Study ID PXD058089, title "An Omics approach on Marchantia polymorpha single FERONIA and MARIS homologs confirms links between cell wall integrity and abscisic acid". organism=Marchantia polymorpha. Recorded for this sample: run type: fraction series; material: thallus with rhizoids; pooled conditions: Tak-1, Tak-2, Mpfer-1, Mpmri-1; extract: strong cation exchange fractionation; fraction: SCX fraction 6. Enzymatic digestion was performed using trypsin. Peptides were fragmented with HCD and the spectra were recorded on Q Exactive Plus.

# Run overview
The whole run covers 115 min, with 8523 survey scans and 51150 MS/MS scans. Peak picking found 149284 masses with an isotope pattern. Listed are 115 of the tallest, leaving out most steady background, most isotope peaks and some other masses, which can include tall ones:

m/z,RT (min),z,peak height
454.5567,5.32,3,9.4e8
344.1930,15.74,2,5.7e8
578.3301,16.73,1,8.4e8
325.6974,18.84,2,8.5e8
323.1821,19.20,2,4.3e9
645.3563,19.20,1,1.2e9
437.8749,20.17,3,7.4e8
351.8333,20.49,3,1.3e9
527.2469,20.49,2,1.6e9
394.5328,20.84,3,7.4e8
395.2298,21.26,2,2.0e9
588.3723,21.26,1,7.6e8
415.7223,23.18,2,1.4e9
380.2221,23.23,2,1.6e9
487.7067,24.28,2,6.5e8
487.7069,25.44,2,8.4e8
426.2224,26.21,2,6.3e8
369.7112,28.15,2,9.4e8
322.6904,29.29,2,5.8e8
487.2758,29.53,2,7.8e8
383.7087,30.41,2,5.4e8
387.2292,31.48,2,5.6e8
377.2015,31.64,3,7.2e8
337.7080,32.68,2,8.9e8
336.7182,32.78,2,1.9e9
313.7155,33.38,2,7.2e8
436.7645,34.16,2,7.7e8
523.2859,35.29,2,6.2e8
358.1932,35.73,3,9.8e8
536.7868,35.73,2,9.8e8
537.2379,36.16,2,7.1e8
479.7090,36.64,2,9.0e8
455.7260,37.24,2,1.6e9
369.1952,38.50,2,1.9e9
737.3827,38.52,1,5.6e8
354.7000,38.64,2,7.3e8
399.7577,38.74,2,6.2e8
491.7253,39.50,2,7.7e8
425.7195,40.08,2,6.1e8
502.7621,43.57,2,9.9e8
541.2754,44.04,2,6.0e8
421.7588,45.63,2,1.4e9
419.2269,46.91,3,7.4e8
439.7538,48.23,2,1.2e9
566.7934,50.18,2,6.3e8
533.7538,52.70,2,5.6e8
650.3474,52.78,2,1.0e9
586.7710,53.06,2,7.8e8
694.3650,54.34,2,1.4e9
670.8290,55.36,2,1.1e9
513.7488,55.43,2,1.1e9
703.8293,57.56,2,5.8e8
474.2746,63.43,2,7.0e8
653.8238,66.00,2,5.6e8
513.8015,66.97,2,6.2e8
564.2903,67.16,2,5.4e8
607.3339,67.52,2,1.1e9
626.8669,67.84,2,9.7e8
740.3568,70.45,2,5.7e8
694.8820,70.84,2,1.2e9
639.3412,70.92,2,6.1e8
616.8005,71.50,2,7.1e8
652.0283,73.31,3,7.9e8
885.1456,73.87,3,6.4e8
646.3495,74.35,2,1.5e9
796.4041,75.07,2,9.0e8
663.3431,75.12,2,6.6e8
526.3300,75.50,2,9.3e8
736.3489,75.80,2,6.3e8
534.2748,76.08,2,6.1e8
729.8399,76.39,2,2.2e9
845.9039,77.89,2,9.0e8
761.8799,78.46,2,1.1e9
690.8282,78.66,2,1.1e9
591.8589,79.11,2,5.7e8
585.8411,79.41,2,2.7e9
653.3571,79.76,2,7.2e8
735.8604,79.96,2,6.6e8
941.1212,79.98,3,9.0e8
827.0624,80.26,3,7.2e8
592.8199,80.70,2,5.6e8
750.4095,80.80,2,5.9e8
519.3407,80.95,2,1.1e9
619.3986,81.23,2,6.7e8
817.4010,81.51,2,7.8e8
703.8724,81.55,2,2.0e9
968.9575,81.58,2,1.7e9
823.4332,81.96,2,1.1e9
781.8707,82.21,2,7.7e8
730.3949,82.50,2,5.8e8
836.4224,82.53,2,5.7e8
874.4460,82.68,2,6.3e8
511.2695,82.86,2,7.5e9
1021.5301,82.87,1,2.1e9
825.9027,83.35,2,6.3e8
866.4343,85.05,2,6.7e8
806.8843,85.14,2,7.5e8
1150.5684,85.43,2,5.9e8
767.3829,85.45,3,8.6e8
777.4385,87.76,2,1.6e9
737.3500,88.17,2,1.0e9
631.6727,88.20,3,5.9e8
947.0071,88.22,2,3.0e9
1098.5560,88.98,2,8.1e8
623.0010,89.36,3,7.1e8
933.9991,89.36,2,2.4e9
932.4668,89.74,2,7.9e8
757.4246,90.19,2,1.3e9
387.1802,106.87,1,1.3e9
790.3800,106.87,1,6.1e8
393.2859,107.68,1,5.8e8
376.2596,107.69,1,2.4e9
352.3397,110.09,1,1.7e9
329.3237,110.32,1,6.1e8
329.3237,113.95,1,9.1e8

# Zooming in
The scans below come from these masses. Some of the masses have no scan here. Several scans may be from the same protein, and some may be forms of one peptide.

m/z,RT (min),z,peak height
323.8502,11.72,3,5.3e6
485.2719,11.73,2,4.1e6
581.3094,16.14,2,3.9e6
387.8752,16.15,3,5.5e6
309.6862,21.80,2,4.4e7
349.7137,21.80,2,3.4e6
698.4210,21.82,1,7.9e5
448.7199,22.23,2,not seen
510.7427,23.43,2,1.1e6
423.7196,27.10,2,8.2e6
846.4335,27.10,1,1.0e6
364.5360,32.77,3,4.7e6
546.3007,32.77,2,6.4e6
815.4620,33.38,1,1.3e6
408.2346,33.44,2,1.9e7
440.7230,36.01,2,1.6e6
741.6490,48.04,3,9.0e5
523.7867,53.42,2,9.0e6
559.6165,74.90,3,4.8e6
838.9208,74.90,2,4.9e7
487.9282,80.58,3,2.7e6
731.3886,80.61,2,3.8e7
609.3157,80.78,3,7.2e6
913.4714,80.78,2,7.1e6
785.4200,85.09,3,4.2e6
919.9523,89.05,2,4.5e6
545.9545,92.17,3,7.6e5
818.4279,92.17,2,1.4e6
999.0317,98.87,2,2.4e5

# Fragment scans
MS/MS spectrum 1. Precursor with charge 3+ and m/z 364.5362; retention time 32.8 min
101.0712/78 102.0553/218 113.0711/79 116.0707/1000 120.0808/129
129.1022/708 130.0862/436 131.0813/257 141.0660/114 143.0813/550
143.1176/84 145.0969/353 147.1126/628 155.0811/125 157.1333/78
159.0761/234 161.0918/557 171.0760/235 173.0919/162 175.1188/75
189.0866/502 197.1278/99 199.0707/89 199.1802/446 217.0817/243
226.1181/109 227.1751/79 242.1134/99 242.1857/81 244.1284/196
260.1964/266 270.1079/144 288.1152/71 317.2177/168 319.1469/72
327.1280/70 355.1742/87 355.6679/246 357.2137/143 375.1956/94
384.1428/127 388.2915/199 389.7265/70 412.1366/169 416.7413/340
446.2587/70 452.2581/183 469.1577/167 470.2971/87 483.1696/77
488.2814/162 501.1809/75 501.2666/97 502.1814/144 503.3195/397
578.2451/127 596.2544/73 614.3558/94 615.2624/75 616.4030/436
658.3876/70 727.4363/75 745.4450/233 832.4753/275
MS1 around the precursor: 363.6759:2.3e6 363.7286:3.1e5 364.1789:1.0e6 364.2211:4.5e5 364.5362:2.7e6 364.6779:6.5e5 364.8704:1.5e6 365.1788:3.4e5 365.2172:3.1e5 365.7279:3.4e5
Proposed sequence: STASEIDKLK
Match probability: 99%
Explained peaks: y(1) = 147.1126; y(2) = 260.1964; y(3) = 388.2915; y(4) = 503.3195; y(5) = 616.4030; y(6) = 745.4450; y(7) = 832.4753; y(7)++ = 416.7413; y(8)++ = 452.2581; b(2) = 189.0866; y(1)-H2O = 129.1022; y(1)-NH3 = 130.0862; y(2)-H2O = 242.1857; y(6)-H2O = 727.4363; b(2)-H2O = 171.0760; b(3)-H2O = 242.1134; a(2) = 161.0918; internal IDK = 357.2137; internal IDKL = 470.2971; imm E = 102.0553

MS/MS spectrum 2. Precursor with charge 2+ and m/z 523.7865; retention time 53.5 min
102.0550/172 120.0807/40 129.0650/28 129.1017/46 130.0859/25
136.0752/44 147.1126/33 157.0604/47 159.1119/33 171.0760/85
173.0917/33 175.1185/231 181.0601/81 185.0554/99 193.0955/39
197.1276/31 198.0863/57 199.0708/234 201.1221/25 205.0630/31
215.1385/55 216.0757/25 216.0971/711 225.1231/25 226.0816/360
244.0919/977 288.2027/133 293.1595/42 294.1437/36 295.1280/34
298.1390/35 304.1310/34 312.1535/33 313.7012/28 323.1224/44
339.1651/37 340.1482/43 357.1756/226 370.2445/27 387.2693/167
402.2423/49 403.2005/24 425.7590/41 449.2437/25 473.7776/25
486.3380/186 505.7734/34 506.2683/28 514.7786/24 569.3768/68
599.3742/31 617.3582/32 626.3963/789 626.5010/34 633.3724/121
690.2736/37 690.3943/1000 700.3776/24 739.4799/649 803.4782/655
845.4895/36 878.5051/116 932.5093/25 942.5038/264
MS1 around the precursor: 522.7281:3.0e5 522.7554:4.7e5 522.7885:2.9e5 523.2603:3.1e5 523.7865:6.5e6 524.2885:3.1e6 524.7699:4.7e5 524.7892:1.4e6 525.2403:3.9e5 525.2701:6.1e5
Proposed sequence: NEIGM(ox)VVIR
Match probability: 99%
Explained peaks: y(1) = 175.1185; y(2) = 288.2027; y(3) = 387.2693; y(4) = 486.3380; y(5) = 633.3724; y(6) = 690.3943; y(7) = 803.4782; y(7)++ = 402.2423; b(2) = 244.0919; b(3) = 357.1756; y(3)-NH3 = 370.2445; y(5)-CH4SO = 569.3768; y(6)-CH4SO = 626.3963; y(7)-CH4SO = 739.4799; b(2)-H2O = 226.0816; b(3)-H2O = 339.1651; b(3)-NH3 = 340.1482; a(2) = 216.0971; precursor-H2O++ = 514.7786; internal GM(ox) = 205.0630; internal GM(ox)V = 304.1310; internal GM(ox)VV = 403.2005; imm E = 102.0550

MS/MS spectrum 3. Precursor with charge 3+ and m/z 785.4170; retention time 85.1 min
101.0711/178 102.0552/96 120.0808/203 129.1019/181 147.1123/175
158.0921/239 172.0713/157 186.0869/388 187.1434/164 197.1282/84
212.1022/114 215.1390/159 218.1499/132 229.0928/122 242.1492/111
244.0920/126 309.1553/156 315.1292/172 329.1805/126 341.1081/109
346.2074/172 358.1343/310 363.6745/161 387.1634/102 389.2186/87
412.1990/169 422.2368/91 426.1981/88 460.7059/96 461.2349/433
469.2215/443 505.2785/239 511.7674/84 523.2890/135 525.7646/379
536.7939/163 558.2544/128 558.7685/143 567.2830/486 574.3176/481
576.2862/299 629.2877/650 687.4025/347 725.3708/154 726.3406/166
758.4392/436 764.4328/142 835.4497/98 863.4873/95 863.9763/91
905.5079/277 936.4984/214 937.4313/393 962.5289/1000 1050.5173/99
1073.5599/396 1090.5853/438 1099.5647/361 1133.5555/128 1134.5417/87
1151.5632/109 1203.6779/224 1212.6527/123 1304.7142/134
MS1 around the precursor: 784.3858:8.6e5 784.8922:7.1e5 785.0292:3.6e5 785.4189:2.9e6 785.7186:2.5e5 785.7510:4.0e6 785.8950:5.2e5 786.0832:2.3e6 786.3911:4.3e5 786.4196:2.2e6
Proposed sequence: NAEKDAPPNLTLQGFAIIDQAK
Match probability: 99%
Explained peaks: y(1) = 147.1123; y(2) = 218.1499; y(3) = 346.2074; y(4) = 461.2349; y(5) = 574.3176; y(6) = 687.4025; y(7) = 758.4392; y(8) = 905.5079; y(9) = 962.5289; y(10) = 1090.5853; y(11) = 1203.6779; y(12) = 1304.7142; y(16)++ = 863.4873; b(2) = 186.0869; b(3) = 315.1292; b(5) = 558.2544; b(6) = 629.2877; b(7) = 726.3406; b(7)++ = 363.6745; b(8)++ = 412.1990; b(9) = 937.4313; b(9)++ = 469.2215; b(10) = 1050.5173; b(10)++ = 525.7646; b(11) = 1151.5632; b(11)++ = 576.2862; b(14)++ = 725.3708; y(1)-H2O = 129.1019; y(3)-NH3 = 329.1805; y(10)-NH3 = 1073.5599; y(10)-H2O++ = 536.7939; b(4)-NH3 = 426.1981; b(9)-NH3++ = 460.7059; b(11)-H2O = 1133.5555; b(11)-NH3 = 1134.5417; b(11)-H2O++ = 567.2830; a(2) = 158.0921; internal LT-CO = 187.1434; internal LT-H2O = 197.1282; internal PN = 212.1022; internal LT = 215.1390; internal LQ = 242.1492; internal DQ = 244.0920; internal PPN = 309.1553; internal GFAI = 389.2186; internal PPNL = 422.2368; internal PPNLT = 523.2890; imm Q = 101.0711; imm E = 102.0552; imm F = 120.0808

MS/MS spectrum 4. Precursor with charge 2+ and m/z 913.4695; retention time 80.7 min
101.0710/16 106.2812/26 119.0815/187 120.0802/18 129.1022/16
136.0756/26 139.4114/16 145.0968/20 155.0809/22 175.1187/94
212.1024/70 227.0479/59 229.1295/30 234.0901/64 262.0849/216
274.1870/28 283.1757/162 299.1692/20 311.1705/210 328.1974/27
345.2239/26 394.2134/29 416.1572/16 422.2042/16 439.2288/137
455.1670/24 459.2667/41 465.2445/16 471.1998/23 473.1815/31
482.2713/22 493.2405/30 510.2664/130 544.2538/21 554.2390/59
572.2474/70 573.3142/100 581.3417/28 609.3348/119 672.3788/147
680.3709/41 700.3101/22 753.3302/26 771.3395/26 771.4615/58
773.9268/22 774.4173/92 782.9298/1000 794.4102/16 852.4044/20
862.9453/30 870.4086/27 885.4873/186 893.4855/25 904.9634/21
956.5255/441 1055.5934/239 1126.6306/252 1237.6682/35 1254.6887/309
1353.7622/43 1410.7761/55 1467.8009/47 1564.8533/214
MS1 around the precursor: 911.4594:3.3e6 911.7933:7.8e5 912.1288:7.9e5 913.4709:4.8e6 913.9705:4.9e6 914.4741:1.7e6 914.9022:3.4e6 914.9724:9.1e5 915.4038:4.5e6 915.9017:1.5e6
Proposed sequence: TC(cam)PGGVQAVANVVNNAVR
Match probability: 99%
Explained peaks: y(1) = 175.1187; y(2) = 274.1870; y(3) = 345.2239; y(4) = 459.2667; y(5) = 573.3142; y(6) = 672.3788; y(8) = 885.4873; y(9) = 956.5255; y(10) = 1055.5934; y(11) = 1126.6306; y(12) = 1254.6887; y(13) = 1353.7622; y(14) = 1410.7761; y(15) = 1467.8009; y(16) = 1564.8533; y(16)++ = 782.9298; y(17)++ = 862.9453; b(2) = 262.0849; b(4) = 416.1572; b(5) = 473.1815; b(6) = 572.2474; b(7) = 700.3101; b(8) = 771.3395; b(9) = 870.4086; y(3)-NH3 = 328.1974; y(12)-NH3 = 1237.6682; y(16)-NH3++ = 774.4173; b(5)-H2O = 455.1670; b(6)-H2O = 554.2390; b(8)-H2O = 753.3302; b(9)-H2O = 852.4044; a(2) = 234.0901; a(6) = 544.2538; precursor-NH3++ = 904.9634; internal PG = 155.0809; internal PGG = 212.1024; internal VQA = 299.1692; internal PGGV = 311.1705; internal PGGVQ = 439.2288; internal PGGVQA = 510.2664; imm Q = 101.0710

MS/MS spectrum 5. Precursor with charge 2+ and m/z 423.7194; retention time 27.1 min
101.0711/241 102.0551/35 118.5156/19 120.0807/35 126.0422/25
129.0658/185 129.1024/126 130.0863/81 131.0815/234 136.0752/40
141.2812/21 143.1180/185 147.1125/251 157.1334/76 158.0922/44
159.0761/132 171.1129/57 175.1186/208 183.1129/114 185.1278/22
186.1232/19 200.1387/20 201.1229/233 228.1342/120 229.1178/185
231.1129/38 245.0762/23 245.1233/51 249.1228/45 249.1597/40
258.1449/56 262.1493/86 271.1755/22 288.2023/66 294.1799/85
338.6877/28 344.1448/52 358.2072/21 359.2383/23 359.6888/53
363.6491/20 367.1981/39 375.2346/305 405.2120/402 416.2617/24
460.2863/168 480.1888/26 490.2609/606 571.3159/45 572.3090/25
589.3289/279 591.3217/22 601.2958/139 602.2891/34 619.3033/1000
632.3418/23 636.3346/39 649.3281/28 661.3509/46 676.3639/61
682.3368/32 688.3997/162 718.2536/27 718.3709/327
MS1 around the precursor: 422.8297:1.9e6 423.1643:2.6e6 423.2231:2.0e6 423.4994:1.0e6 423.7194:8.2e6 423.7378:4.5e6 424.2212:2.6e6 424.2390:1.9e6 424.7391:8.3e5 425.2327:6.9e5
Proposed sequence: GAVEDLSR
Match probability: 99%
Explained peaks: y(1) = 175.1186; y(2) = 262.1493; y(3) = 375.2346; y(4) = 490.2609; y(5) = 619.3033; y(6) = 718.3709; y(6)++ = 359.6888; b(2) = 129.0658; b(3) = 228.1342; y(1)-NH3 = 158.0922; y(2)-NH3 = 245.1233; y(3)-NH3 = 358.2072; y(5)-H2O = 601.2958; a(2) = 101.0711; a(3) = 200.1387; internal AV-CO = 143.1180; internal AV = 171.1129; internal LS-H2O = 183.1129; internal LS = 201.1229; internal VE = 229.1178; internal ED = 245.0762; internal VED = 344.1448; imm E = 102.0551

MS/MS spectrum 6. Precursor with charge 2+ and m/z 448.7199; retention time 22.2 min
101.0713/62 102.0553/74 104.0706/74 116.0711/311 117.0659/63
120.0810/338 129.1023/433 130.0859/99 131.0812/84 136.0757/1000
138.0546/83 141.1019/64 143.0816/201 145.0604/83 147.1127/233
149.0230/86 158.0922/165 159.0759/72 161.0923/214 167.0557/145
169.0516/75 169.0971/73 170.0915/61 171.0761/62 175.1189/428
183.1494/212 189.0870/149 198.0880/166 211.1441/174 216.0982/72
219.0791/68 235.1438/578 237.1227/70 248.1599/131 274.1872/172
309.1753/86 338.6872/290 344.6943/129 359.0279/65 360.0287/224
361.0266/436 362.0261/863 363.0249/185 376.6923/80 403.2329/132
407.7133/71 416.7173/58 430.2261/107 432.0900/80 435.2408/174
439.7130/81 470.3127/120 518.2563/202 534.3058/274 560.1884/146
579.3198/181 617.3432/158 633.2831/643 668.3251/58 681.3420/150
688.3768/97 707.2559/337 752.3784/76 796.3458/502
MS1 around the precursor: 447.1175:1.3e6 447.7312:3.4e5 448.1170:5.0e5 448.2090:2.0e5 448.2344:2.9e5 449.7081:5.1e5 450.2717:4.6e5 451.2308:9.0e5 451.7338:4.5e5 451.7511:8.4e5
Proposed sequence: GSAM(ox)VM(ox)IR
Match probability: 90%
Explained peaks: y(1) = 175.1189; y(3) = 435.2408; y(4) = 534.3058; y(5) = 681.3420; y(6) = 752.3784; y(6)++ = 376.6923; b(2) = 145.0604; b(3) = 216.0982; y(1)-NH3 = 158.0922; y(5)-CH4SO = 617.3432; y(6)-CH4SO = 688.3768; y(6)-CH4SO++ = 344.6943; b(3)-H2O = 198.0880; a(2) = 117.0659; precursor-CH4SO++ = 416.7173; precursor-H2O++ = 439.7130

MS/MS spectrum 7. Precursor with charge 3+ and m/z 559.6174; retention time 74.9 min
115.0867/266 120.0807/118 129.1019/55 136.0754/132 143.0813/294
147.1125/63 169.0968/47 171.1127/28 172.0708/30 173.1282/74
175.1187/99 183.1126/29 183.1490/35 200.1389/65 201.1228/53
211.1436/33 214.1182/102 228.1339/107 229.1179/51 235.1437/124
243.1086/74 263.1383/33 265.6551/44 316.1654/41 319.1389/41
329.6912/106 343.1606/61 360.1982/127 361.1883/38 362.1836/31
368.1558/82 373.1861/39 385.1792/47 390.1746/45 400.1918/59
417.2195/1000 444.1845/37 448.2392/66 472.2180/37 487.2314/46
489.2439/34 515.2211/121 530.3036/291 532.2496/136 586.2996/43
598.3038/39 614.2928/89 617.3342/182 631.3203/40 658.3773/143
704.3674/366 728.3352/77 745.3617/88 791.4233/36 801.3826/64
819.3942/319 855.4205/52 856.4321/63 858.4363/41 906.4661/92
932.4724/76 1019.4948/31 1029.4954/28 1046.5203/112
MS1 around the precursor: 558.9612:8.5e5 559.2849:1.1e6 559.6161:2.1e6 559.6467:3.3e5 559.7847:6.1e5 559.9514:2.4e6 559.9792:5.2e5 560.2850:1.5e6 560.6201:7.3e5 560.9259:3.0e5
Proposed sequence: AAAGNFVNLDSSLGGQR
Match probability: 99%
Explained peaks: y(1) = 175.1187; y(3) = 360.1982; y(4) = 417.2195; y(5) = 530.3036; y(5)++ = 265.6551; y(6) = 617.3342; y(7) = 704.3674; y(8) = 819.3942; y(9) = 932.4724; y(10) = 1046.5203; b(2) = 143.0813; b(3) = 214.1182; b(5) = 385.1792; b(6) = 532.2496; b(7) = 631.3203; b(8) = 745.3617; y(4)-NH3 = 400.1918; y(8)-H2O = 801.3826; y(10)-NH3 = 1029.4954; b(5)-NH3 = 368.1558; b(6)-NH3 = 515.2211; b(7)-NH3 = 614.2928; b(8)-NH3 = 728.3352; a(2) = 115.0867; internal LG = 171.1127; internal GN = 172.0708; internal SL-CO = 173.1282; internal SL-H2O = 183.1126; internal NL-CO = 200.1389; internal SL = 201.1228; internal NL = 228.1339; internal LD = 229.1179; internal AGN = 243.1086; internal GNF = 319.1389; internal NLD = 343.1606; internal NFV = 361.1883; internal AGNF = 390.1746; imm F = 120.0807

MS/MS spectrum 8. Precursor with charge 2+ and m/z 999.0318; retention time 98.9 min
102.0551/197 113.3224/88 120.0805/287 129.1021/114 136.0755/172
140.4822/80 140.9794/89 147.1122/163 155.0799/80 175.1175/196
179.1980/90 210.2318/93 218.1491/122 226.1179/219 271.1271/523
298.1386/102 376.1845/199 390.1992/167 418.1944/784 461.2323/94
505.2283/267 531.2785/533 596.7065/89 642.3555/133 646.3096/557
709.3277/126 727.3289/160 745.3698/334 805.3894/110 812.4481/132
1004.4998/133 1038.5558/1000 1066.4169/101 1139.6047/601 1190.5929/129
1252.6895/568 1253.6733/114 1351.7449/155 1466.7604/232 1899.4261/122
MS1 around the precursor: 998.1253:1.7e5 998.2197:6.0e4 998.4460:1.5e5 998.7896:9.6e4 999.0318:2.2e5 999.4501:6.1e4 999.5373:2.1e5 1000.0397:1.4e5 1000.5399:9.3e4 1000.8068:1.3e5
Proposed sequence: (ac)-VEFLDVLTPEGLHTGLSK
Match probability: 99%
Explained peaks: y(1) = 147.1122; y(6) = 642.3555; y(8) = 812.4481; y(10) = 1038.5558; y(11) = 1139.6047; y(12) = 1252.6895; y(13) = 1351.7449; y(14) = 1466.7604; b(2) = 271.1271; b(3) = 418.1944; b(4) = 531.2785; b(5) = 646.3096; b(6) = 745.3698; y(1)-H2O = 129.1021; a(3) = 390.1992; internal FLD = 376.1845; internal EFLD = 505.2283; imm E = 102.0551; imm F = 120.0805

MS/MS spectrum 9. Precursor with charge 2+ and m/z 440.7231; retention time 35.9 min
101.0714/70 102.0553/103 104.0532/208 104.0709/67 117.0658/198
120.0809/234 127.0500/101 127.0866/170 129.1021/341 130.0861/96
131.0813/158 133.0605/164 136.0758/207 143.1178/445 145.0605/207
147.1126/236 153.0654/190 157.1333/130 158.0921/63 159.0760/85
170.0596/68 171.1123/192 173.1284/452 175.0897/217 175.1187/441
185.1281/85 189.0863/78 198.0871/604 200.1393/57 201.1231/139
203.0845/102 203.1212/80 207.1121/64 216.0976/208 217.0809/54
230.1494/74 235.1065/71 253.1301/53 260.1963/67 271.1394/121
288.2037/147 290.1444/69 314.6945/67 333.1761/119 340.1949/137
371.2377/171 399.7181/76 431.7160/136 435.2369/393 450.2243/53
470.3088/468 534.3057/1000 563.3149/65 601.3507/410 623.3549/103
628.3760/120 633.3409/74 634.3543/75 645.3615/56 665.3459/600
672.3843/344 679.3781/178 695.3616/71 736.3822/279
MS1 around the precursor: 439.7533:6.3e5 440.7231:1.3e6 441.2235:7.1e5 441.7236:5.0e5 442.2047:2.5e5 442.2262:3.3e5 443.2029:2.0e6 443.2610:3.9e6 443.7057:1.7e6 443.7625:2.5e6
Compared with scan 6, this peptide measures about 15.99 Da lighter. Recurring here: that scan's b(2), b(3), y(1), y(3) and y(4). Shifted by that mass: scan 6's y(5) to 665.3459, y(6) to 736.3822.
Proposed sequence: GSAMVM(ox)IR
Match probability: 99%
Explained peaks: y(1) = 175.1187; y(2) = 288.2037; y(3) = 435.2369; y(4) = 534.3057; y(5) = 665.3459; y(5)++ = 333.1761; y(6) = 736.3822; b(2) = 145.0605; b(3) = 216.0976; y(1)-NH3 = 158.0921; y(3)-CH4SO = 371.2377; y(4)-CH4SO = 470.3088; y(5)-CH4SO = 601.3507; y(6)-CH4SO = 672.3843; b(2)-H2O = 127.0500; b(3)-H2O = 198.0871; a(2) = 117.0658; precursor-H2O++ = 431.7160; imm M = 104.0532

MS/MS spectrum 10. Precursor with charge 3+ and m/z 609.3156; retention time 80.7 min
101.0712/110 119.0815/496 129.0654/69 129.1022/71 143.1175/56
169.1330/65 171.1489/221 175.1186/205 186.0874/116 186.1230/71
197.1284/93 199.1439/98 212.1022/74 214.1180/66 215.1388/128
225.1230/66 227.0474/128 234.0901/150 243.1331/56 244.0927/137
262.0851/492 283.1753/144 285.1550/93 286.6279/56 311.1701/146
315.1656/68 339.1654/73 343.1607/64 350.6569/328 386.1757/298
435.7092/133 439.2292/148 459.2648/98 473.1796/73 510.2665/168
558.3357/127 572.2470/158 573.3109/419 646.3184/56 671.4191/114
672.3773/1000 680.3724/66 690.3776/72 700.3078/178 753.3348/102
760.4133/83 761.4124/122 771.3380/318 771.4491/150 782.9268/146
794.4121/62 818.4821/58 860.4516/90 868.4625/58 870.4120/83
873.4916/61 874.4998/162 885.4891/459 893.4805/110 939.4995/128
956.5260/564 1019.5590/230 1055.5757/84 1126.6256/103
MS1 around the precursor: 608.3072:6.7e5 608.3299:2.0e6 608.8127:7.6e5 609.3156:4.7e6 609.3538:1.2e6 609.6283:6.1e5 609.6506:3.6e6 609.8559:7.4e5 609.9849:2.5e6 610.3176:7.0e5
The same neutral mass as scan 4, in a different charge state and at about the same time. Recurring here: that scan's y(1), y(4), y(5), y(6), y(8), y(9), y(11) and y(16)++.
Proposed sequence: TC(cam)PGGVQAVANVVNNAVR
Match probability: 99%
Explained peaks: y(1) = 175.1186; y(4) = 459.2648; y(5) = 573.3109; y(6) = 672.3773; y(7) = 771.4491; y(8) = 885.4891; y(9) = 956.5260; y(11) = 1126.6256; y(16)++ = 782.9268; b(2) = 262.0851; b(5) = 473.1796; b(6) = 572.2470; b(7) = 700.3078; b(8) = 771.3380; b(9) = 870.4120; y(8)-NH3 = 868.4625; y(9)-NH3 = 939.4995; b(8)-H2O = 753.3348; a(2) = 234.0901; internal VV-CO = 171.1489; internal AN = 186.0874; internal NV-CO = 186.1230; internal VV = 199.1439; internal PGG = 212.1022; internal NV = 214.1180; internal GVQ = 285.1550; internal PGGV = 311.1701; internal PGGVQ = 439.2292; internal PGGVQA = 510.2665; imm Q = 101.0712

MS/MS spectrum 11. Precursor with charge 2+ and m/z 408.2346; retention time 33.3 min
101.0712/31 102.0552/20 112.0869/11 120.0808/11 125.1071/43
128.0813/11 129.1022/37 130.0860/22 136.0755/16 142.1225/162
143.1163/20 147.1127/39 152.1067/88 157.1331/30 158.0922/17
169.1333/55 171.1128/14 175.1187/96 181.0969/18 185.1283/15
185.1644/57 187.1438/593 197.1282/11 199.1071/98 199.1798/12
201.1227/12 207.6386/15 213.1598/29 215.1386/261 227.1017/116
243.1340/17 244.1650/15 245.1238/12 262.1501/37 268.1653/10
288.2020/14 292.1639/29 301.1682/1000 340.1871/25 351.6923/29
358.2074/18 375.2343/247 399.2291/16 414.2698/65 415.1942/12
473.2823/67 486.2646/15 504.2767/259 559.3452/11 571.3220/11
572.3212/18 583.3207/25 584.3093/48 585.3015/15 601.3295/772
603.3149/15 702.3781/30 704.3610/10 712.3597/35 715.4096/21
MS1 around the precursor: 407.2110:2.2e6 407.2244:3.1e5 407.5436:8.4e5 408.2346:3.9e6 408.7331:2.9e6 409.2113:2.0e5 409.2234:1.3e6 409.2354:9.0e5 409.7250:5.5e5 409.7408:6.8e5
Proposed sequence: LTPELSR
Match probability: 98%
Explained peaks: y(1) = 175.1187; y(2) = 262.1501; y(3) = 375.2343; y(4) = 504.2767; y(5) = 601.3295; y(5)++ = 301.1682; y(6) = 702.3781; y(6)++ = 351.6923; b(2) = 215.1386; y(1)-NH3 = 158.0922; y(2)-NH3 = 245.1238; y(3)-NH3 = 358.2074; y(4)-H2O = 486.2646; y(5)-H2O = 583.3207; y(5)-H2O++ = 292.1639; b(2)-H2O = 197.1282; a(2) = 187.1438; precursor-H2O++ = 399.2291; internal TP-CO = 171.1128; internal TP-H2O = 181.0969; internal TP = 199.1071; internal LS = 201.1227; internal PE = 227.1017; internal EL = 243.1340; internal PEL = 340.1871; imm E = 102.0552; imm R-NH3 = 112.0869

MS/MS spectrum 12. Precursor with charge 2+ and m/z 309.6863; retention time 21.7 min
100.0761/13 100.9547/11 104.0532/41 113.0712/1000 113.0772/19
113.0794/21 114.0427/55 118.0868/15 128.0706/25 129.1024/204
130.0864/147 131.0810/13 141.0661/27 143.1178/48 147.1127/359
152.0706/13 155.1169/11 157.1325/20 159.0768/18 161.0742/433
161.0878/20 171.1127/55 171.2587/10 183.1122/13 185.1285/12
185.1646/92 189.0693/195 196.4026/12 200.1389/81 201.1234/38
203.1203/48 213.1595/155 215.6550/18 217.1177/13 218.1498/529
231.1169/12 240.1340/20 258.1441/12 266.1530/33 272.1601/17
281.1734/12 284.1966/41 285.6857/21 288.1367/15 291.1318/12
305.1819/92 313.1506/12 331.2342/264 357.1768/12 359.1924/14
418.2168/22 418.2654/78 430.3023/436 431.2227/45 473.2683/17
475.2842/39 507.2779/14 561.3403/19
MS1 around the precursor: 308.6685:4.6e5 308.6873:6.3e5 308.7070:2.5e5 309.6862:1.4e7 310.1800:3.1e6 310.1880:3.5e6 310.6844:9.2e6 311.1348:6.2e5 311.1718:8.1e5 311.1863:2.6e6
Proposed sequence: no reliable match

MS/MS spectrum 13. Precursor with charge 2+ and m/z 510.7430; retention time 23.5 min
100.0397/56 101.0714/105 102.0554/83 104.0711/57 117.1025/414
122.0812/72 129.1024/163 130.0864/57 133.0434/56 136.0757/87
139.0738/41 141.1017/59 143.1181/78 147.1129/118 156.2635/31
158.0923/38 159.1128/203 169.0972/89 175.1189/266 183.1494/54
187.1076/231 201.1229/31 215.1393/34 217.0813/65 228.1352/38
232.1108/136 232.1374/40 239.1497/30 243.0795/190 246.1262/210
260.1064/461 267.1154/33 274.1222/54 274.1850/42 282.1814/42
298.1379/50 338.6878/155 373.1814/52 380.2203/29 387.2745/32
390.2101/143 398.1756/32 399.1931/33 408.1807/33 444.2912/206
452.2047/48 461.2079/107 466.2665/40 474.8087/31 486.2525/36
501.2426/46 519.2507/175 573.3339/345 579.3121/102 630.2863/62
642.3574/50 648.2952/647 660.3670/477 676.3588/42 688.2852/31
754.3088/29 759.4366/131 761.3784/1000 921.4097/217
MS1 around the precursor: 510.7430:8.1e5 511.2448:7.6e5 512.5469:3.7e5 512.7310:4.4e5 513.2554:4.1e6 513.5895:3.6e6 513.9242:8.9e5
Proposed sequence: VC(cam)IEESQR
Match probability: 99%
Explained peaks: y(1) = 175.1189; y(3) = 390.2101; y(4) = 519.2507; y(5) = 648.2952; y(6) = 761.3784; y(7) = 921.4097; y(7)++ = 461.2079; b(2) = 260.1064; y(1)-NH3 = 158.0923; y(3)-NH3 = 373.1814; y(4)-H2O = 501.2426; y(5)-H2O = 630.2863; y(7)-H2O++ = 452.2047; a(2) = 232.1108; internal ES = 217.0813; internal C(cam)I-CO = 246.1262; internal C(cam)I = 274.1222; imm Q = 101.0714; imm E = 102.0554; imm C(cam) = 133.0434

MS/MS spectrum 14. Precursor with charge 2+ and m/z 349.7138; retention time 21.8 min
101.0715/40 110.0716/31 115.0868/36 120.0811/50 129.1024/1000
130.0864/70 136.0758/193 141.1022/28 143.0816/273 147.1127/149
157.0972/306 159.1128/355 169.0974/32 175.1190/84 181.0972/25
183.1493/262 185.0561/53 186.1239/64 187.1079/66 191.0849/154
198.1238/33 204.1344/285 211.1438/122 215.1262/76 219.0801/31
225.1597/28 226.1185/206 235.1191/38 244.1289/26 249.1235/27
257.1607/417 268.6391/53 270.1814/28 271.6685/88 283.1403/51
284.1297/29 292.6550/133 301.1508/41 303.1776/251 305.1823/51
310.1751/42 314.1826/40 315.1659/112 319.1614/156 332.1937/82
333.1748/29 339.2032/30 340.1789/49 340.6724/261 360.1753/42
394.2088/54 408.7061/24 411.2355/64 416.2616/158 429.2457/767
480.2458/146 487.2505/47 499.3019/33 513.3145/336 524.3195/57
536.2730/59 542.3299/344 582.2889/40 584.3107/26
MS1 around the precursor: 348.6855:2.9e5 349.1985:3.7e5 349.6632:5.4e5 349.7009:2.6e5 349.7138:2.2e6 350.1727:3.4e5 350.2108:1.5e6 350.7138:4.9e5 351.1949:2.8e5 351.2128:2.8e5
Proposed sequence: GVLPQGK
Match probability: 85%
Explained peaks: y(1) = 147.1127; y(2) = 204.1344; y(3) = 332.1937; y(4) = 429.2457; y(4)++ = 215.1262; y(5) = 542.3299; y(5)++ = 271.6685; b(2) = 157.0972; b(3) = 270.1814; y(1)-NH3 = 130.0864; y(2)-H2O = 186.1239; y(2)-NH3 = 187.1079; y(3)-H2O = 314.1826; y(3)-NH3 = 315.1659; y(4)-H2O = 411.2355; a(2) = 129.1024; internal LP-CO = 183.1493; internal PQ-CO = 198.1238; internal LP = 211.1438; internal PQ = 226.1185; internal PQG = 283.1403; internal LPQ = 339.2032; imm Q = 101.0715

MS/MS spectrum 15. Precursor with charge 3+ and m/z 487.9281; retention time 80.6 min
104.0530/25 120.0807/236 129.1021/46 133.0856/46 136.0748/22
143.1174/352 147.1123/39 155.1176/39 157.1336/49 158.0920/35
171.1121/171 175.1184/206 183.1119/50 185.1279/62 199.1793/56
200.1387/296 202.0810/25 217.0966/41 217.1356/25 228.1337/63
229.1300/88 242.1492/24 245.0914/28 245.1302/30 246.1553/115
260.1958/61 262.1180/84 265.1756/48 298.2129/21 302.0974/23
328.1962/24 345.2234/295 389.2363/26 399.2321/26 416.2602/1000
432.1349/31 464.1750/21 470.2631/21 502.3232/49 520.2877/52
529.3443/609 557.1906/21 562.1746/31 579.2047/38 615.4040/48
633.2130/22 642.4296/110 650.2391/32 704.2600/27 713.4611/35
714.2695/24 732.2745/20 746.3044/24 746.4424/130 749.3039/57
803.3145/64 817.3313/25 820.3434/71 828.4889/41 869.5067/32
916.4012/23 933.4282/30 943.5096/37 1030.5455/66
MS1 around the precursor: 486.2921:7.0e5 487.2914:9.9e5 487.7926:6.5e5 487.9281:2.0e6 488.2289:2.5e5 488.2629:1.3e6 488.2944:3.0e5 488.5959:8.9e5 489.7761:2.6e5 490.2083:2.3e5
Proposed sequence: AVFNSDDALIAVAR
Match probability: 99%
Explained peaks: y(1) = 175.1184; y(2) = 246.1553; y(3) = 345.2234; y(4) = 416.2602; y(5) = 529.3443; y(5)++ = 265.1756; y(6) = 642.4296; y(7) = 713.4611; y(8) = 828.4889; y(9) = 943.5096; y(10) = 1030.5455; b(2) = 171.1121; b(7) = 749.3039; b(8) = 820.3434; b(9) = 933.4282; y(1)-NH3 = 158.0920; y(2)-NH3 = 229.1300; y(3)-NH3 = 328.1962; y(4)-NH3 = 399.2321; b(7)-NH3 = 732.2745; b(8)-NH3 = 803.3145; b(9)-NH3 = 916.4012; a(2) = 143.1174; internal AL-CO = 157.1336; internal AL = 185.1279; internal NS = 202.0810; internal AVA = 242.1492; internal FN = 262.1180; internal ALI = 298.2129; internal DDA = 302.0974; internal NSDD = 432.1349; internal FNSD = 464.1750; imm F = 120.0807

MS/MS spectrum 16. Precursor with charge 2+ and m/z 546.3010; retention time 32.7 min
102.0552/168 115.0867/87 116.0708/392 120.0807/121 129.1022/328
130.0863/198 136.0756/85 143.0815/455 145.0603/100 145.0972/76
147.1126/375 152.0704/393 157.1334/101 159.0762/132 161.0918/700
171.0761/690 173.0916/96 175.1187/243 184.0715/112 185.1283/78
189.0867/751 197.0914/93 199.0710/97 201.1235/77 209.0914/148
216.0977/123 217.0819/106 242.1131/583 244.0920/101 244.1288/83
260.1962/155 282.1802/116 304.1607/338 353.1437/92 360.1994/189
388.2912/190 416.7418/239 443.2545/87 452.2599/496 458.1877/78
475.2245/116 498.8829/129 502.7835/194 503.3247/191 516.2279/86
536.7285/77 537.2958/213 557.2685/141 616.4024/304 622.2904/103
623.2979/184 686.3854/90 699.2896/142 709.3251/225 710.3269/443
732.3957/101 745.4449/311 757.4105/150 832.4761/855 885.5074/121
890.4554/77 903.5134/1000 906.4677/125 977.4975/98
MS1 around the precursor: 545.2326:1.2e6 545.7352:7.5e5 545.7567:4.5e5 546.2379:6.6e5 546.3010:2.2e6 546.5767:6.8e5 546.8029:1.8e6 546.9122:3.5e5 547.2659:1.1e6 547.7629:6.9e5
Same neutral mass as scan 1, in a different charge state and at about the same time. The peaks in common include scan 1's y(1), y(2), y(3), y(5), y(6), y(7), y(7)++ and y(8)++.
Proposed sequence: STASEIDKLK
Match probability: 99%
Explained peaks: y(1) = 147.1126; y(2) = 260.1962; y(3) = 388.2912; y(5) = 616.4024; y(6) = 745.4449; y(7) = 832.4761; y(7)++ = 416.7418; y(8) = 903.5134; y(8)++ = 452.2599; y(9)++ = 502.7835; b(2) = 189.0867; y(1)-H2O = 129.1022; y(1)-NH3 = 130.0863; y(8)-H2O = 885.5074; y(8)-H2O++ = 443.2545; b(2)-H2O = 171.0761; b(3)-H2O = 242.1131; b(5)-H2O = 458.1877; a(2) = 161.0918; precursor-H2O++ = 537.2958; internal TA-CO = 145.0972; internal AS = 159.0762; internal TA = 173.0916; internal SE-H2O = 199.0710; internal SE = 217.0819; internal DK = 244.1288; imm E = 102.0552

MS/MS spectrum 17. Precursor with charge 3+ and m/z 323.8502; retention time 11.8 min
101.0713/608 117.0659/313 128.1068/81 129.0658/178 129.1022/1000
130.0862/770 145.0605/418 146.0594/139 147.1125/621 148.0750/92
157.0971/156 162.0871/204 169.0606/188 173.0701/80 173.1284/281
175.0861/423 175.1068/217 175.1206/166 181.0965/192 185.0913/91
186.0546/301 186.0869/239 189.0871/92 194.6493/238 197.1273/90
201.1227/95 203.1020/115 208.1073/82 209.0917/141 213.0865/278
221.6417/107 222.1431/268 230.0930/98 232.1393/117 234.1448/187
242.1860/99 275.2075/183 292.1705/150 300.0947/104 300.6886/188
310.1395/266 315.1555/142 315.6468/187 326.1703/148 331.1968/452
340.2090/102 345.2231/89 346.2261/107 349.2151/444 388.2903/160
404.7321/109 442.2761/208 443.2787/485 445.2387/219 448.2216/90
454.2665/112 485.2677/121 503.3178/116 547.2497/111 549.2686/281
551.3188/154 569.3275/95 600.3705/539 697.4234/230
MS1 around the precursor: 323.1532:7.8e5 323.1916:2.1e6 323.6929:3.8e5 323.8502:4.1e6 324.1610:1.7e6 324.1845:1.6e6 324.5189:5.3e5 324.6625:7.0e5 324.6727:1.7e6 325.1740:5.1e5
Proposed sequence: SGQPPDLKK
Match probability: 99%
Explained peaks: y(1) = 147.1125; y(2) = 275.2075; y(3) = 388.2903; y(3)++ = 194.6493; y(4) = 503.3178; y(5) = 600.3705; y(5)++ = 300.6886; y(6) = 697.4234; y(6)++ = 349.2151; b(2) = 145.0605; y(1)-H2O = 129.1022; y(1)-NH3 = 130.0862; y(6)-H2O++ = 340.2090; y(7)-NH3++ = 404.7321; a(2) = 117.0659; precursor++ = 485.2677; internal PPD = 310.1395; internal PDL = 326.1703; internal PDLK = 454.2665; internal PPDLK = 551.3188; imm Q = 101.0713

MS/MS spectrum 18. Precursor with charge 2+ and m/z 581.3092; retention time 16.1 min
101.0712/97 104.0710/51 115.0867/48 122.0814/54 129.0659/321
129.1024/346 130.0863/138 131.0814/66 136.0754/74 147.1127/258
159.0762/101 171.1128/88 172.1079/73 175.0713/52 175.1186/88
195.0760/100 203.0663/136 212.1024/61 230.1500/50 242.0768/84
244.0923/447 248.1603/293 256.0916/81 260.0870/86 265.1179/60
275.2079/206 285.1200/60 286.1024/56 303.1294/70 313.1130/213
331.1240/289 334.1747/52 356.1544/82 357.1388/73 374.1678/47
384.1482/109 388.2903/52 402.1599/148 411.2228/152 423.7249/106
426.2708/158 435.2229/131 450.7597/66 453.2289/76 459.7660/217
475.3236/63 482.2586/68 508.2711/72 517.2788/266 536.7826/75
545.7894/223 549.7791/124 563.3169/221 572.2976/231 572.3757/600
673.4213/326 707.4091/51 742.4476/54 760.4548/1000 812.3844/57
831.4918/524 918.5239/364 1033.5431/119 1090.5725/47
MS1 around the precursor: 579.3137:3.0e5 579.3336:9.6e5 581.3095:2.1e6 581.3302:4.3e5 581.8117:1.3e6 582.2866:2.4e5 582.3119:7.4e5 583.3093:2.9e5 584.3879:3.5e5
Proposed sequence: AGDSASTPSLKK
Match probability: 99%
Explained peaks: y(1) = 147.1127; y(2) = 275.2079; y(3) = 388.2903; y(4) = 475.3236; y(5) = 572.3757; y(6) = 673.4213; y(7) = 760.4548; y(8) = 831.4918; y(9) = 918.5239; y(9)++ = 459.7660; y(10) = 1033.5431; y(10)++ = 517.2788; y(11) = 1090.5725; y(11)++ = 545.7894; b(2) = 129.0659; b(3) = 244.0923; b(4) = 331.1240; b(5) = 402.1599; y(1)-H2O = 129.1024; y(1)-NH3 = 130.0863; y(7)-H2O = 742.4476; y(9)-H2O++ = 450.7597; y(10)-H2O++ = 508.2711; y(11)-H2O++ = 536.7826; b(4)-H2O = 313.1130; b(5)-H2O = 384.1482; a(2) = 101.0712; a(4) = 303.1294; a(5) = 374.1678; precursor-H2O++ = 572.2976; internal SA-CO = 131.0814; internal SA = 159.0762; internal DS-CO = 175.0713; internal DS = 203.0663; internal GDS-H2O = 242.0768; internal GDS = 260.0870; internal PSLK = 426.2708

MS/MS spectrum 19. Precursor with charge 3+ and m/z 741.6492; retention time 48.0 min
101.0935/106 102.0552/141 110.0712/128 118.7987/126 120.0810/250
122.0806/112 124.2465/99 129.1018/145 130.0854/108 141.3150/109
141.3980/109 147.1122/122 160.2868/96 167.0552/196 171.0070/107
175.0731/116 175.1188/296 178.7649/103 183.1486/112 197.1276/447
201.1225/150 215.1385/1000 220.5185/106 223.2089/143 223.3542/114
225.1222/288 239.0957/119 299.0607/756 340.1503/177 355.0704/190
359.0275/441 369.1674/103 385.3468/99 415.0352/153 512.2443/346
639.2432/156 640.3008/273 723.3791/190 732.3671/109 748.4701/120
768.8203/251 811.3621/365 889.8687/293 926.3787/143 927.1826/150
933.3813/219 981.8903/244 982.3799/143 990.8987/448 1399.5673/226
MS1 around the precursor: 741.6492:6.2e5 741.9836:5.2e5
Proposed sequence: EIDSGGGAHGGPDFDGNGASSYR
Match probability: 90%
Explained peaks: y(1) = 175.1188; y(4) = 512.2443; y(6) = 640.3008; y(8) = 811.3621; y(9) = 926.3787; y(14) = 1399.5673; y(15)++ = 768.8203; y(19)++ = 889.8687; y(20)++ = 933.3813; y(21)++ = 990.8987; y(7)-NH3++ = 369.1674; y(21)-H2O++ = 981.8903; y(21)-NH3++ = 982.3799; b(2)-H2O = 225.1222; b(3)-H2O = 340.1503; a(1) = 102.0552; a(2) = 215.1385; imm H = 110.0712; imm F = 120.0810

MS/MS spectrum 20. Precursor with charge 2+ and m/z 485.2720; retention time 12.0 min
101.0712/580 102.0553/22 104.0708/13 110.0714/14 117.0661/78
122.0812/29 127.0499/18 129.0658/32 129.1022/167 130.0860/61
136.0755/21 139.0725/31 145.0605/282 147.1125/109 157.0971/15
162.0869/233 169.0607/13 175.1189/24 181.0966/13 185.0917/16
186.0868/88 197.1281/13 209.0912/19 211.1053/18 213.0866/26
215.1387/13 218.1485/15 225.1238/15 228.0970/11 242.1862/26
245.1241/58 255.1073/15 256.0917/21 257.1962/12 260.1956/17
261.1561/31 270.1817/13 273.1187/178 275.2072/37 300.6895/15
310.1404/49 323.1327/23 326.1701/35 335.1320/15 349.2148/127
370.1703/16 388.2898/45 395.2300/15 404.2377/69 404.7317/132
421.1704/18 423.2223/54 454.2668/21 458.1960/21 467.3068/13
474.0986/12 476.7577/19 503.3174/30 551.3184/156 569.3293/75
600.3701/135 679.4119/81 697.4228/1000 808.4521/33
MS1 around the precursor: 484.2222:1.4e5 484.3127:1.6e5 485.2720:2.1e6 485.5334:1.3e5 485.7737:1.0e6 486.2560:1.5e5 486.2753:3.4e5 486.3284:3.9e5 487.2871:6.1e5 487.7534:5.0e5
Same neutral mass as scan 17, in a different charge state and at about the same time. Shared peaks include scan 17's y(1), y(2), y(3), y(4), y(5), y(5)++, y(6) and y(6)++.
Proposed sequence: SGQPPDLKK
Match probability: 99%
Explained peaks: y(1) = 147.1125; y(2) = 275.2072; y(3) = 388.2898; y(4) = 503.3174; y(5) = 600.3701; y(5)++ = 300.6895; y(6) = 697.4228; y(6)++ = 349.2148; b(2) = 145.0605; b(3) = 273.1187; b(4) = 370.1703; y(1)-H2O = 129.1022; y(1)-NH3 = 130.0860; y(2)-H2O = 257.1962; y(6)-H2O = 679.4119; y(7)-NH3 = 808.4521; y(7)-H2O++ = 404.2377; y(7)-NH3++ = 404.7317; b(2)-H2O = 127.0499; b(3)-H2O = 255.1073; b(3)-NH3 = 256.0917; a(2) = 117.0661; a(3) = 245.1241; precursor-NH3++ = 476.7577; internal PD-CO = 185.0917; internal GQ = 186.0868; internal PD = 213.0866; internal LK = 242.1862; internal PPD = 310.1404; internal PDL = 326.1701; internal PPDL = 423.2223; internal PDLK = 454.2668; internal PPDLK = 551.3184; imm Q = 101.0712

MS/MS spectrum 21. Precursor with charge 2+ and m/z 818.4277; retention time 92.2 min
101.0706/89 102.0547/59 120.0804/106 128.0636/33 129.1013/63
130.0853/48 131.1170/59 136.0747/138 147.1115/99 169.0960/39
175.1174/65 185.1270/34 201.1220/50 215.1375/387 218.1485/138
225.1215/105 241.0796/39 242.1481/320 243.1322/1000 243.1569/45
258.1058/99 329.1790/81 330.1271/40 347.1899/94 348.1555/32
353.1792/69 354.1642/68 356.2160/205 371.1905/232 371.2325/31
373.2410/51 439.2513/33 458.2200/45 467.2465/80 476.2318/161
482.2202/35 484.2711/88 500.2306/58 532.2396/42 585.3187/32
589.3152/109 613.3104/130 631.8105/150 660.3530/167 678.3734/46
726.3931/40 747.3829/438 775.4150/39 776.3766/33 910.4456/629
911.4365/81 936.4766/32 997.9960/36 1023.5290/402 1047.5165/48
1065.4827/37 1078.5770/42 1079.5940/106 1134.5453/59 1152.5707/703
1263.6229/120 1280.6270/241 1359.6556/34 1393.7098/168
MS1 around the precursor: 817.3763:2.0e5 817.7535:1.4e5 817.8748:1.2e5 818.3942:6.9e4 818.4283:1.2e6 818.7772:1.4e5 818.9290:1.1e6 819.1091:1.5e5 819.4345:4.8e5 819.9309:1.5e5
Proposed sequence: LELQELYSAIEEAK
Match probability: 99%
Explained peaks: y(1) = 147.1115; y(2) = 218.1485; y(3) = 347.1899; y(4) = 476.2318; y(5) = 589.3152; y(6) = 660.3530; y(7) = 747.3829; y(8) = 910.4456; y(9) = 1023.5290; y(10) = 1152.5707; y(11) = 1280.6270; y(12) = 1393.7098; b(2) = 243.1322; b(3) = 356.2160; b(4) = 484.2711; b(5) = 613.3104; b(6) = 726.3931; y(1)-H2O = 129.1013; y(1)-NH3 = 130.0853; y(2)-NH3 = 201.1220; y(3)-H2O = 329.1790; y(4)-H2O = 458.2200; y(11)-H2O++ = 631.8105; b(2)-H2O = 225.1215; b(4)-NH3 = 467.2465; a(2) = 215.1375; a(5) = 585.3187; internal AI = 185.1270; internal LQ = 242.1481; internal QE = 258.1058; internal EEA = 330.1271; internal ELQ-H2O = 353.1792; internal ELQ = 371.1905; internal ELQE = 500.2306; imm Q = 101.0706; imm E = 102.0547; imm Y = 136.0747

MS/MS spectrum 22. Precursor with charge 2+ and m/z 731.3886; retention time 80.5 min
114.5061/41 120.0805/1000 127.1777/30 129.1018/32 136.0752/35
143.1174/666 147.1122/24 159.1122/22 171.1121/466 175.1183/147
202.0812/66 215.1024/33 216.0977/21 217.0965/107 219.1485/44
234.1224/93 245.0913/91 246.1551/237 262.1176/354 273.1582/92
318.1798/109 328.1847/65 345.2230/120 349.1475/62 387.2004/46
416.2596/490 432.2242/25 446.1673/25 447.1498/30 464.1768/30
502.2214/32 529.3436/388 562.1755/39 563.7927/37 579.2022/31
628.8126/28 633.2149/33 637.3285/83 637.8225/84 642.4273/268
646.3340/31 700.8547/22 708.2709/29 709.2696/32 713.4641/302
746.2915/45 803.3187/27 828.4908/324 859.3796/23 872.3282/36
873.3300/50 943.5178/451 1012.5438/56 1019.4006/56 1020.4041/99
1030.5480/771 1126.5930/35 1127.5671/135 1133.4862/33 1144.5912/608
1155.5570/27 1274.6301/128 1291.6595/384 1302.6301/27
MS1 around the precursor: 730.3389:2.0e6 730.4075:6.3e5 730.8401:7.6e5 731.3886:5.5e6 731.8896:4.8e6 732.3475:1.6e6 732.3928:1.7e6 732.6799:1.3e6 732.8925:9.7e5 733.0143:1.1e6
The same neutral mass as scan 15, in a different charge state and at about the same time. Shared peaks include scan 15's y(3), y(4), y(5), y(6), y(7), y(8), y(9) and y(10).
Proposed sequence: AVFNSDDALIAVAR
Match probability: 99%
Explained peaks: y(1) = 175.1183; y(2) = 246.1551; y(3) = 345.2230; y(4) = 416.2596; y(5) = 529.3436; y(6) = 642.4273; y(7) = 713.4641; y(8) = 828.4908; y(9) = 943.5178; y(10) = 1030.5480; y(11) = 1144.5912; y(12) = 1291.6595; y(12)++ = 646.3340; b(2) = 171.1121; b(3) = 318.1798; b(4) = 432.2242; y(10)-H2O = 1012.5438; y(11)-NH3 = 1127.5671; y(11)-H2O++ = 563.7927; y(12)-NH3 = 1274.6301; y(12)-H2O++ = 637.3285; y(12)-NH3++ = 637.8225; b(8)-NH3 = 803.3187; a(2) = 143.1174; internal NS = 202.0812; internal FN-CO = 234.1224; internal FN = 262.1176; internal FNS = 349.1475; internal FNSD = 464.1768; imm F = 120.0805

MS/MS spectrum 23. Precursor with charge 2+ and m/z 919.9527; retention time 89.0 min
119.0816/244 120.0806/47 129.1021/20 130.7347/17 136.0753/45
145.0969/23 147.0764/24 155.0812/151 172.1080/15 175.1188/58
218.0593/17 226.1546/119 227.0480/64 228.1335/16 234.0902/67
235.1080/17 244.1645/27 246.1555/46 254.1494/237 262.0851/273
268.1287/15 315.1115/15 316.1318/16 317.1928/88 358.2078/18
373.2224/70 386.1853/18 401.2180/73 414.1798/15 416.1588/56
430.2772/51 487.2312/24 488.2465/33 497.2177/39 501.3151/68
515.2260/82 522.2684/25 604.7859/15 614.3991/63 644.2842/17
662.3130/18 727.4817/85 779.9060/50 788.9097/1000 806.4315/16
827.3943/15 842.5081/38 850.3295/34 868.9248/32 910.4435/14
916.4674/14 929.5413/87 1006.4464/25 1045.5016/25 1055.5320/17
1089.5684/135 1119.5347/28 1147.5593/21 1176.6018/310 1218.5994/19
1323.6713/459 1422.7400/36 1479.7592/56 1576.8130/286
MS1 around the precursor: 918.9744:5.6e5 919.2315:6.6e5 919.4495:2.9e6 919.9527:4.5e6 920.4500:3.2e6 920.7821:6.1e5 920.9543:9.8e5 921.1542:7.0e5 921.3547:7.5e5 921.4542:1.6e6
Proposed sequence: TC(cam)PGVFSC(cam)SDILALAAR at M+1
Match probability: 99%
Explained peaks: y(1) = 175.1188; y(2) = 246.1555; y(3) = 317.1928; y(4) = 430.2772; y(5) = 501.3151; y(6) = 614.3991; y(7) = 727.4817; y(8) = 842.5081; y(9) = 929.5413; y(10) = 1089.5684; y(11) = 1176.6018; y(12) = 1323.6713; y(13) = 1422.7400; y(14) = 1479.7592; y(15) = 1576.8130; y(15)++ = 788.9097; y(16)++ = 868.9248; b(2) = 262.0851; b(4) = 416.1588; b(5) = 515.2260; y(15)-H2O++ = 779.9060; b(5)-H2O = 497.2177; b(6)-H2O = 644.2842; a(2) = 234.0902; a(5) = 487.2312; precursor-H2O++ = 910.4435; internal PG = 155.0812; internal FS = 235.1080; internal PGV = 254.1494; internal C(cam)PG = 315.1115; internal PGVF = 401.2180; internal C(cam)PGV = 414.1798; internal PGVFS = 488.2465; imm F = 120.0806

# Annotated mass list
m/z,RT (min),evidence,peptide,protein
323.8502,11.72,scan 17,SGQPPDLKK,Small nuclear ribonucleoprotein G (A0AAF6B7E7)
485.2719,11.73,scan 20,SGQPPDLKK,Small nuclear ribonucleoprotein G (A0AAF6B7E7)
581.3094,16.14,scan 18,AGDSASTPSLKK,Nudix hydrolase domain-containing protein (A0A176W2U2)
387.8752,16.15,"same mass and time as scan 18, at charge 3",AGDSASTPSLKK,Nudix hydrolase domain-containing protein (A0A176W2U2)
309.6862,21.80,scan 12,unlabelled,-
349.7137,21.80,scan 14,GVLPQGK,Nudix hydrolase domain-containing protein (A0A176W2U2)
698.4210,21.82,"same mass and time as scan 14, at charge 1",GVLPQGK,Nudix hydrolase domain-containing protein (A0A176W2U2)
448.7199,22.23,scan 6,GSAM(ox)VM(ox)IR,Nudix hydrolase domain-containing protein (A0A176W2U2)
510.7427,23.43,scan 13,VC(cam)IEESQR,Nudix hydrolase domain-containing protein (A0A176W2U2)
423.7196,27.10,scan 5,GAVEDLSR,Nudix hydrolase domain-containing protein (A0A176W2U2)
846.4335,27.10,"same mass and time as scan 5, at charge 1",GAVEDLSR,Nudix hydrolase domain-containing protein (A0A176W2U2)
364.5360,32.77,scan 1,STASEIDKLK,Nudix hydrolase domain-containing protein (A0A176W2U2)
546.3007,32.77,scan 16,STASEIDKLK,Nudix hydrolase domain-containing protein (A0A176W2U2)
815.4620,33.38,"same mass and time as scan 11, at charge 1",LTPELSR,Nudix hydrolase domain-containing protein (A0A176W2U2)
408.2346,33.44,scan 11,LTPELSR,Nudix hydrolase domain-containing protein (A0A176W2U2)
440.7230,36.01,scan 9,GSAMVM(ox)IR,Nudix hydrolase domain-containing protein (A0A176W2U2)
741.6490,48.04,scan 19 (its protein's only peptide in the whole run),EIDSGGGAHGGPDFDGNGASSYR,Uncharacterized protein (A0A176W5T7) (rests on one peptide)
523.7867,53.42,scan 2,NEIGM(ox)VVIR,Small nuclear ribonucleoprotein G (A0AAF6B7E7)
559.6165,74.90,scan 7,AAAGNFVNLDSSLGGQR,Peroxidase (A0A176WPC6)
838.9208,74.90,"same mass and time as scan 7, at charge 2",AAAGNFVNLDSSLGGQR,Peroxidase (A0A176WPC6)
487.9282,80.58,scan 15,AVFNSDDALIAVAR,Peroxidase (A0A176WPC6)
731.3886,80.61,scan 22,AVFNSDDALIAVAR,Peroxidase (A0A176WPC6)
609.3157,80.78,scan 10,TC(cam)PGGVQAVANVVNNAVR,Peroxidase (A0A176WPC6)
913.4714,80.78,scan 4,TC(cam)PGGVQAVANVVNNAVR,Peroxidase (A0A176WPC6)
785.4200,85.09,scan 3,NAEKDAPPNLTLQGFAIIDQAK,Peroxidase (A0A176WPC6)
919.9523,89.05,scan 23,TC(cam)PGVFSC(cam)SDILALAAR at M+1,Peroxidase (A0A176WPC6)
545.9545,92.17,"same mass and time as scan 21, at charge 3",LELQELYSAIEEAK,Nudix hydrolase domain-containing protein (A0A176W2U2)
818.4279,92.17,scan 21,LELQELYSAIEEAK,Nudix hydrolase domain-containing protein (A0A176W2U2)
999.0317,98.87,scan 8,(ac)-VEFLDVLTPEGLHTGLSK,Nudix hydrolase domain-containing protein (A0A176W2U2)

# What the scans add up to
- Scans 1, 5, 6, 8, 9, 11, 13, 14, 16, 18 and 21: 9 peptides of Nudix hydrolase domain-containing protein (AXG93_441s1110, A0A176W2U2). These scans cover residues 2-19, 256-265, 390-401, 539-546, 563-570, 607-620, 636-642, 700-707 and 731-737 of its 771 residues.
- Scans 2, 17 and 20: 2 peptides of Small nuclear ribonucleoprotein G (Mp_4g07410, A0AAF6B7E7). These scans cover residues 4-12 and 55-63 of its 77 residues.
- Scans 3, 4, 7, 10, 15, 22 and 23: 5 peptides of Peroxidase (AXG93_1054s1620, A0A176WPC6). These scans cover residues 35-52, 86-107, 113-129, 237-253 and 267-280 of its 328 residues.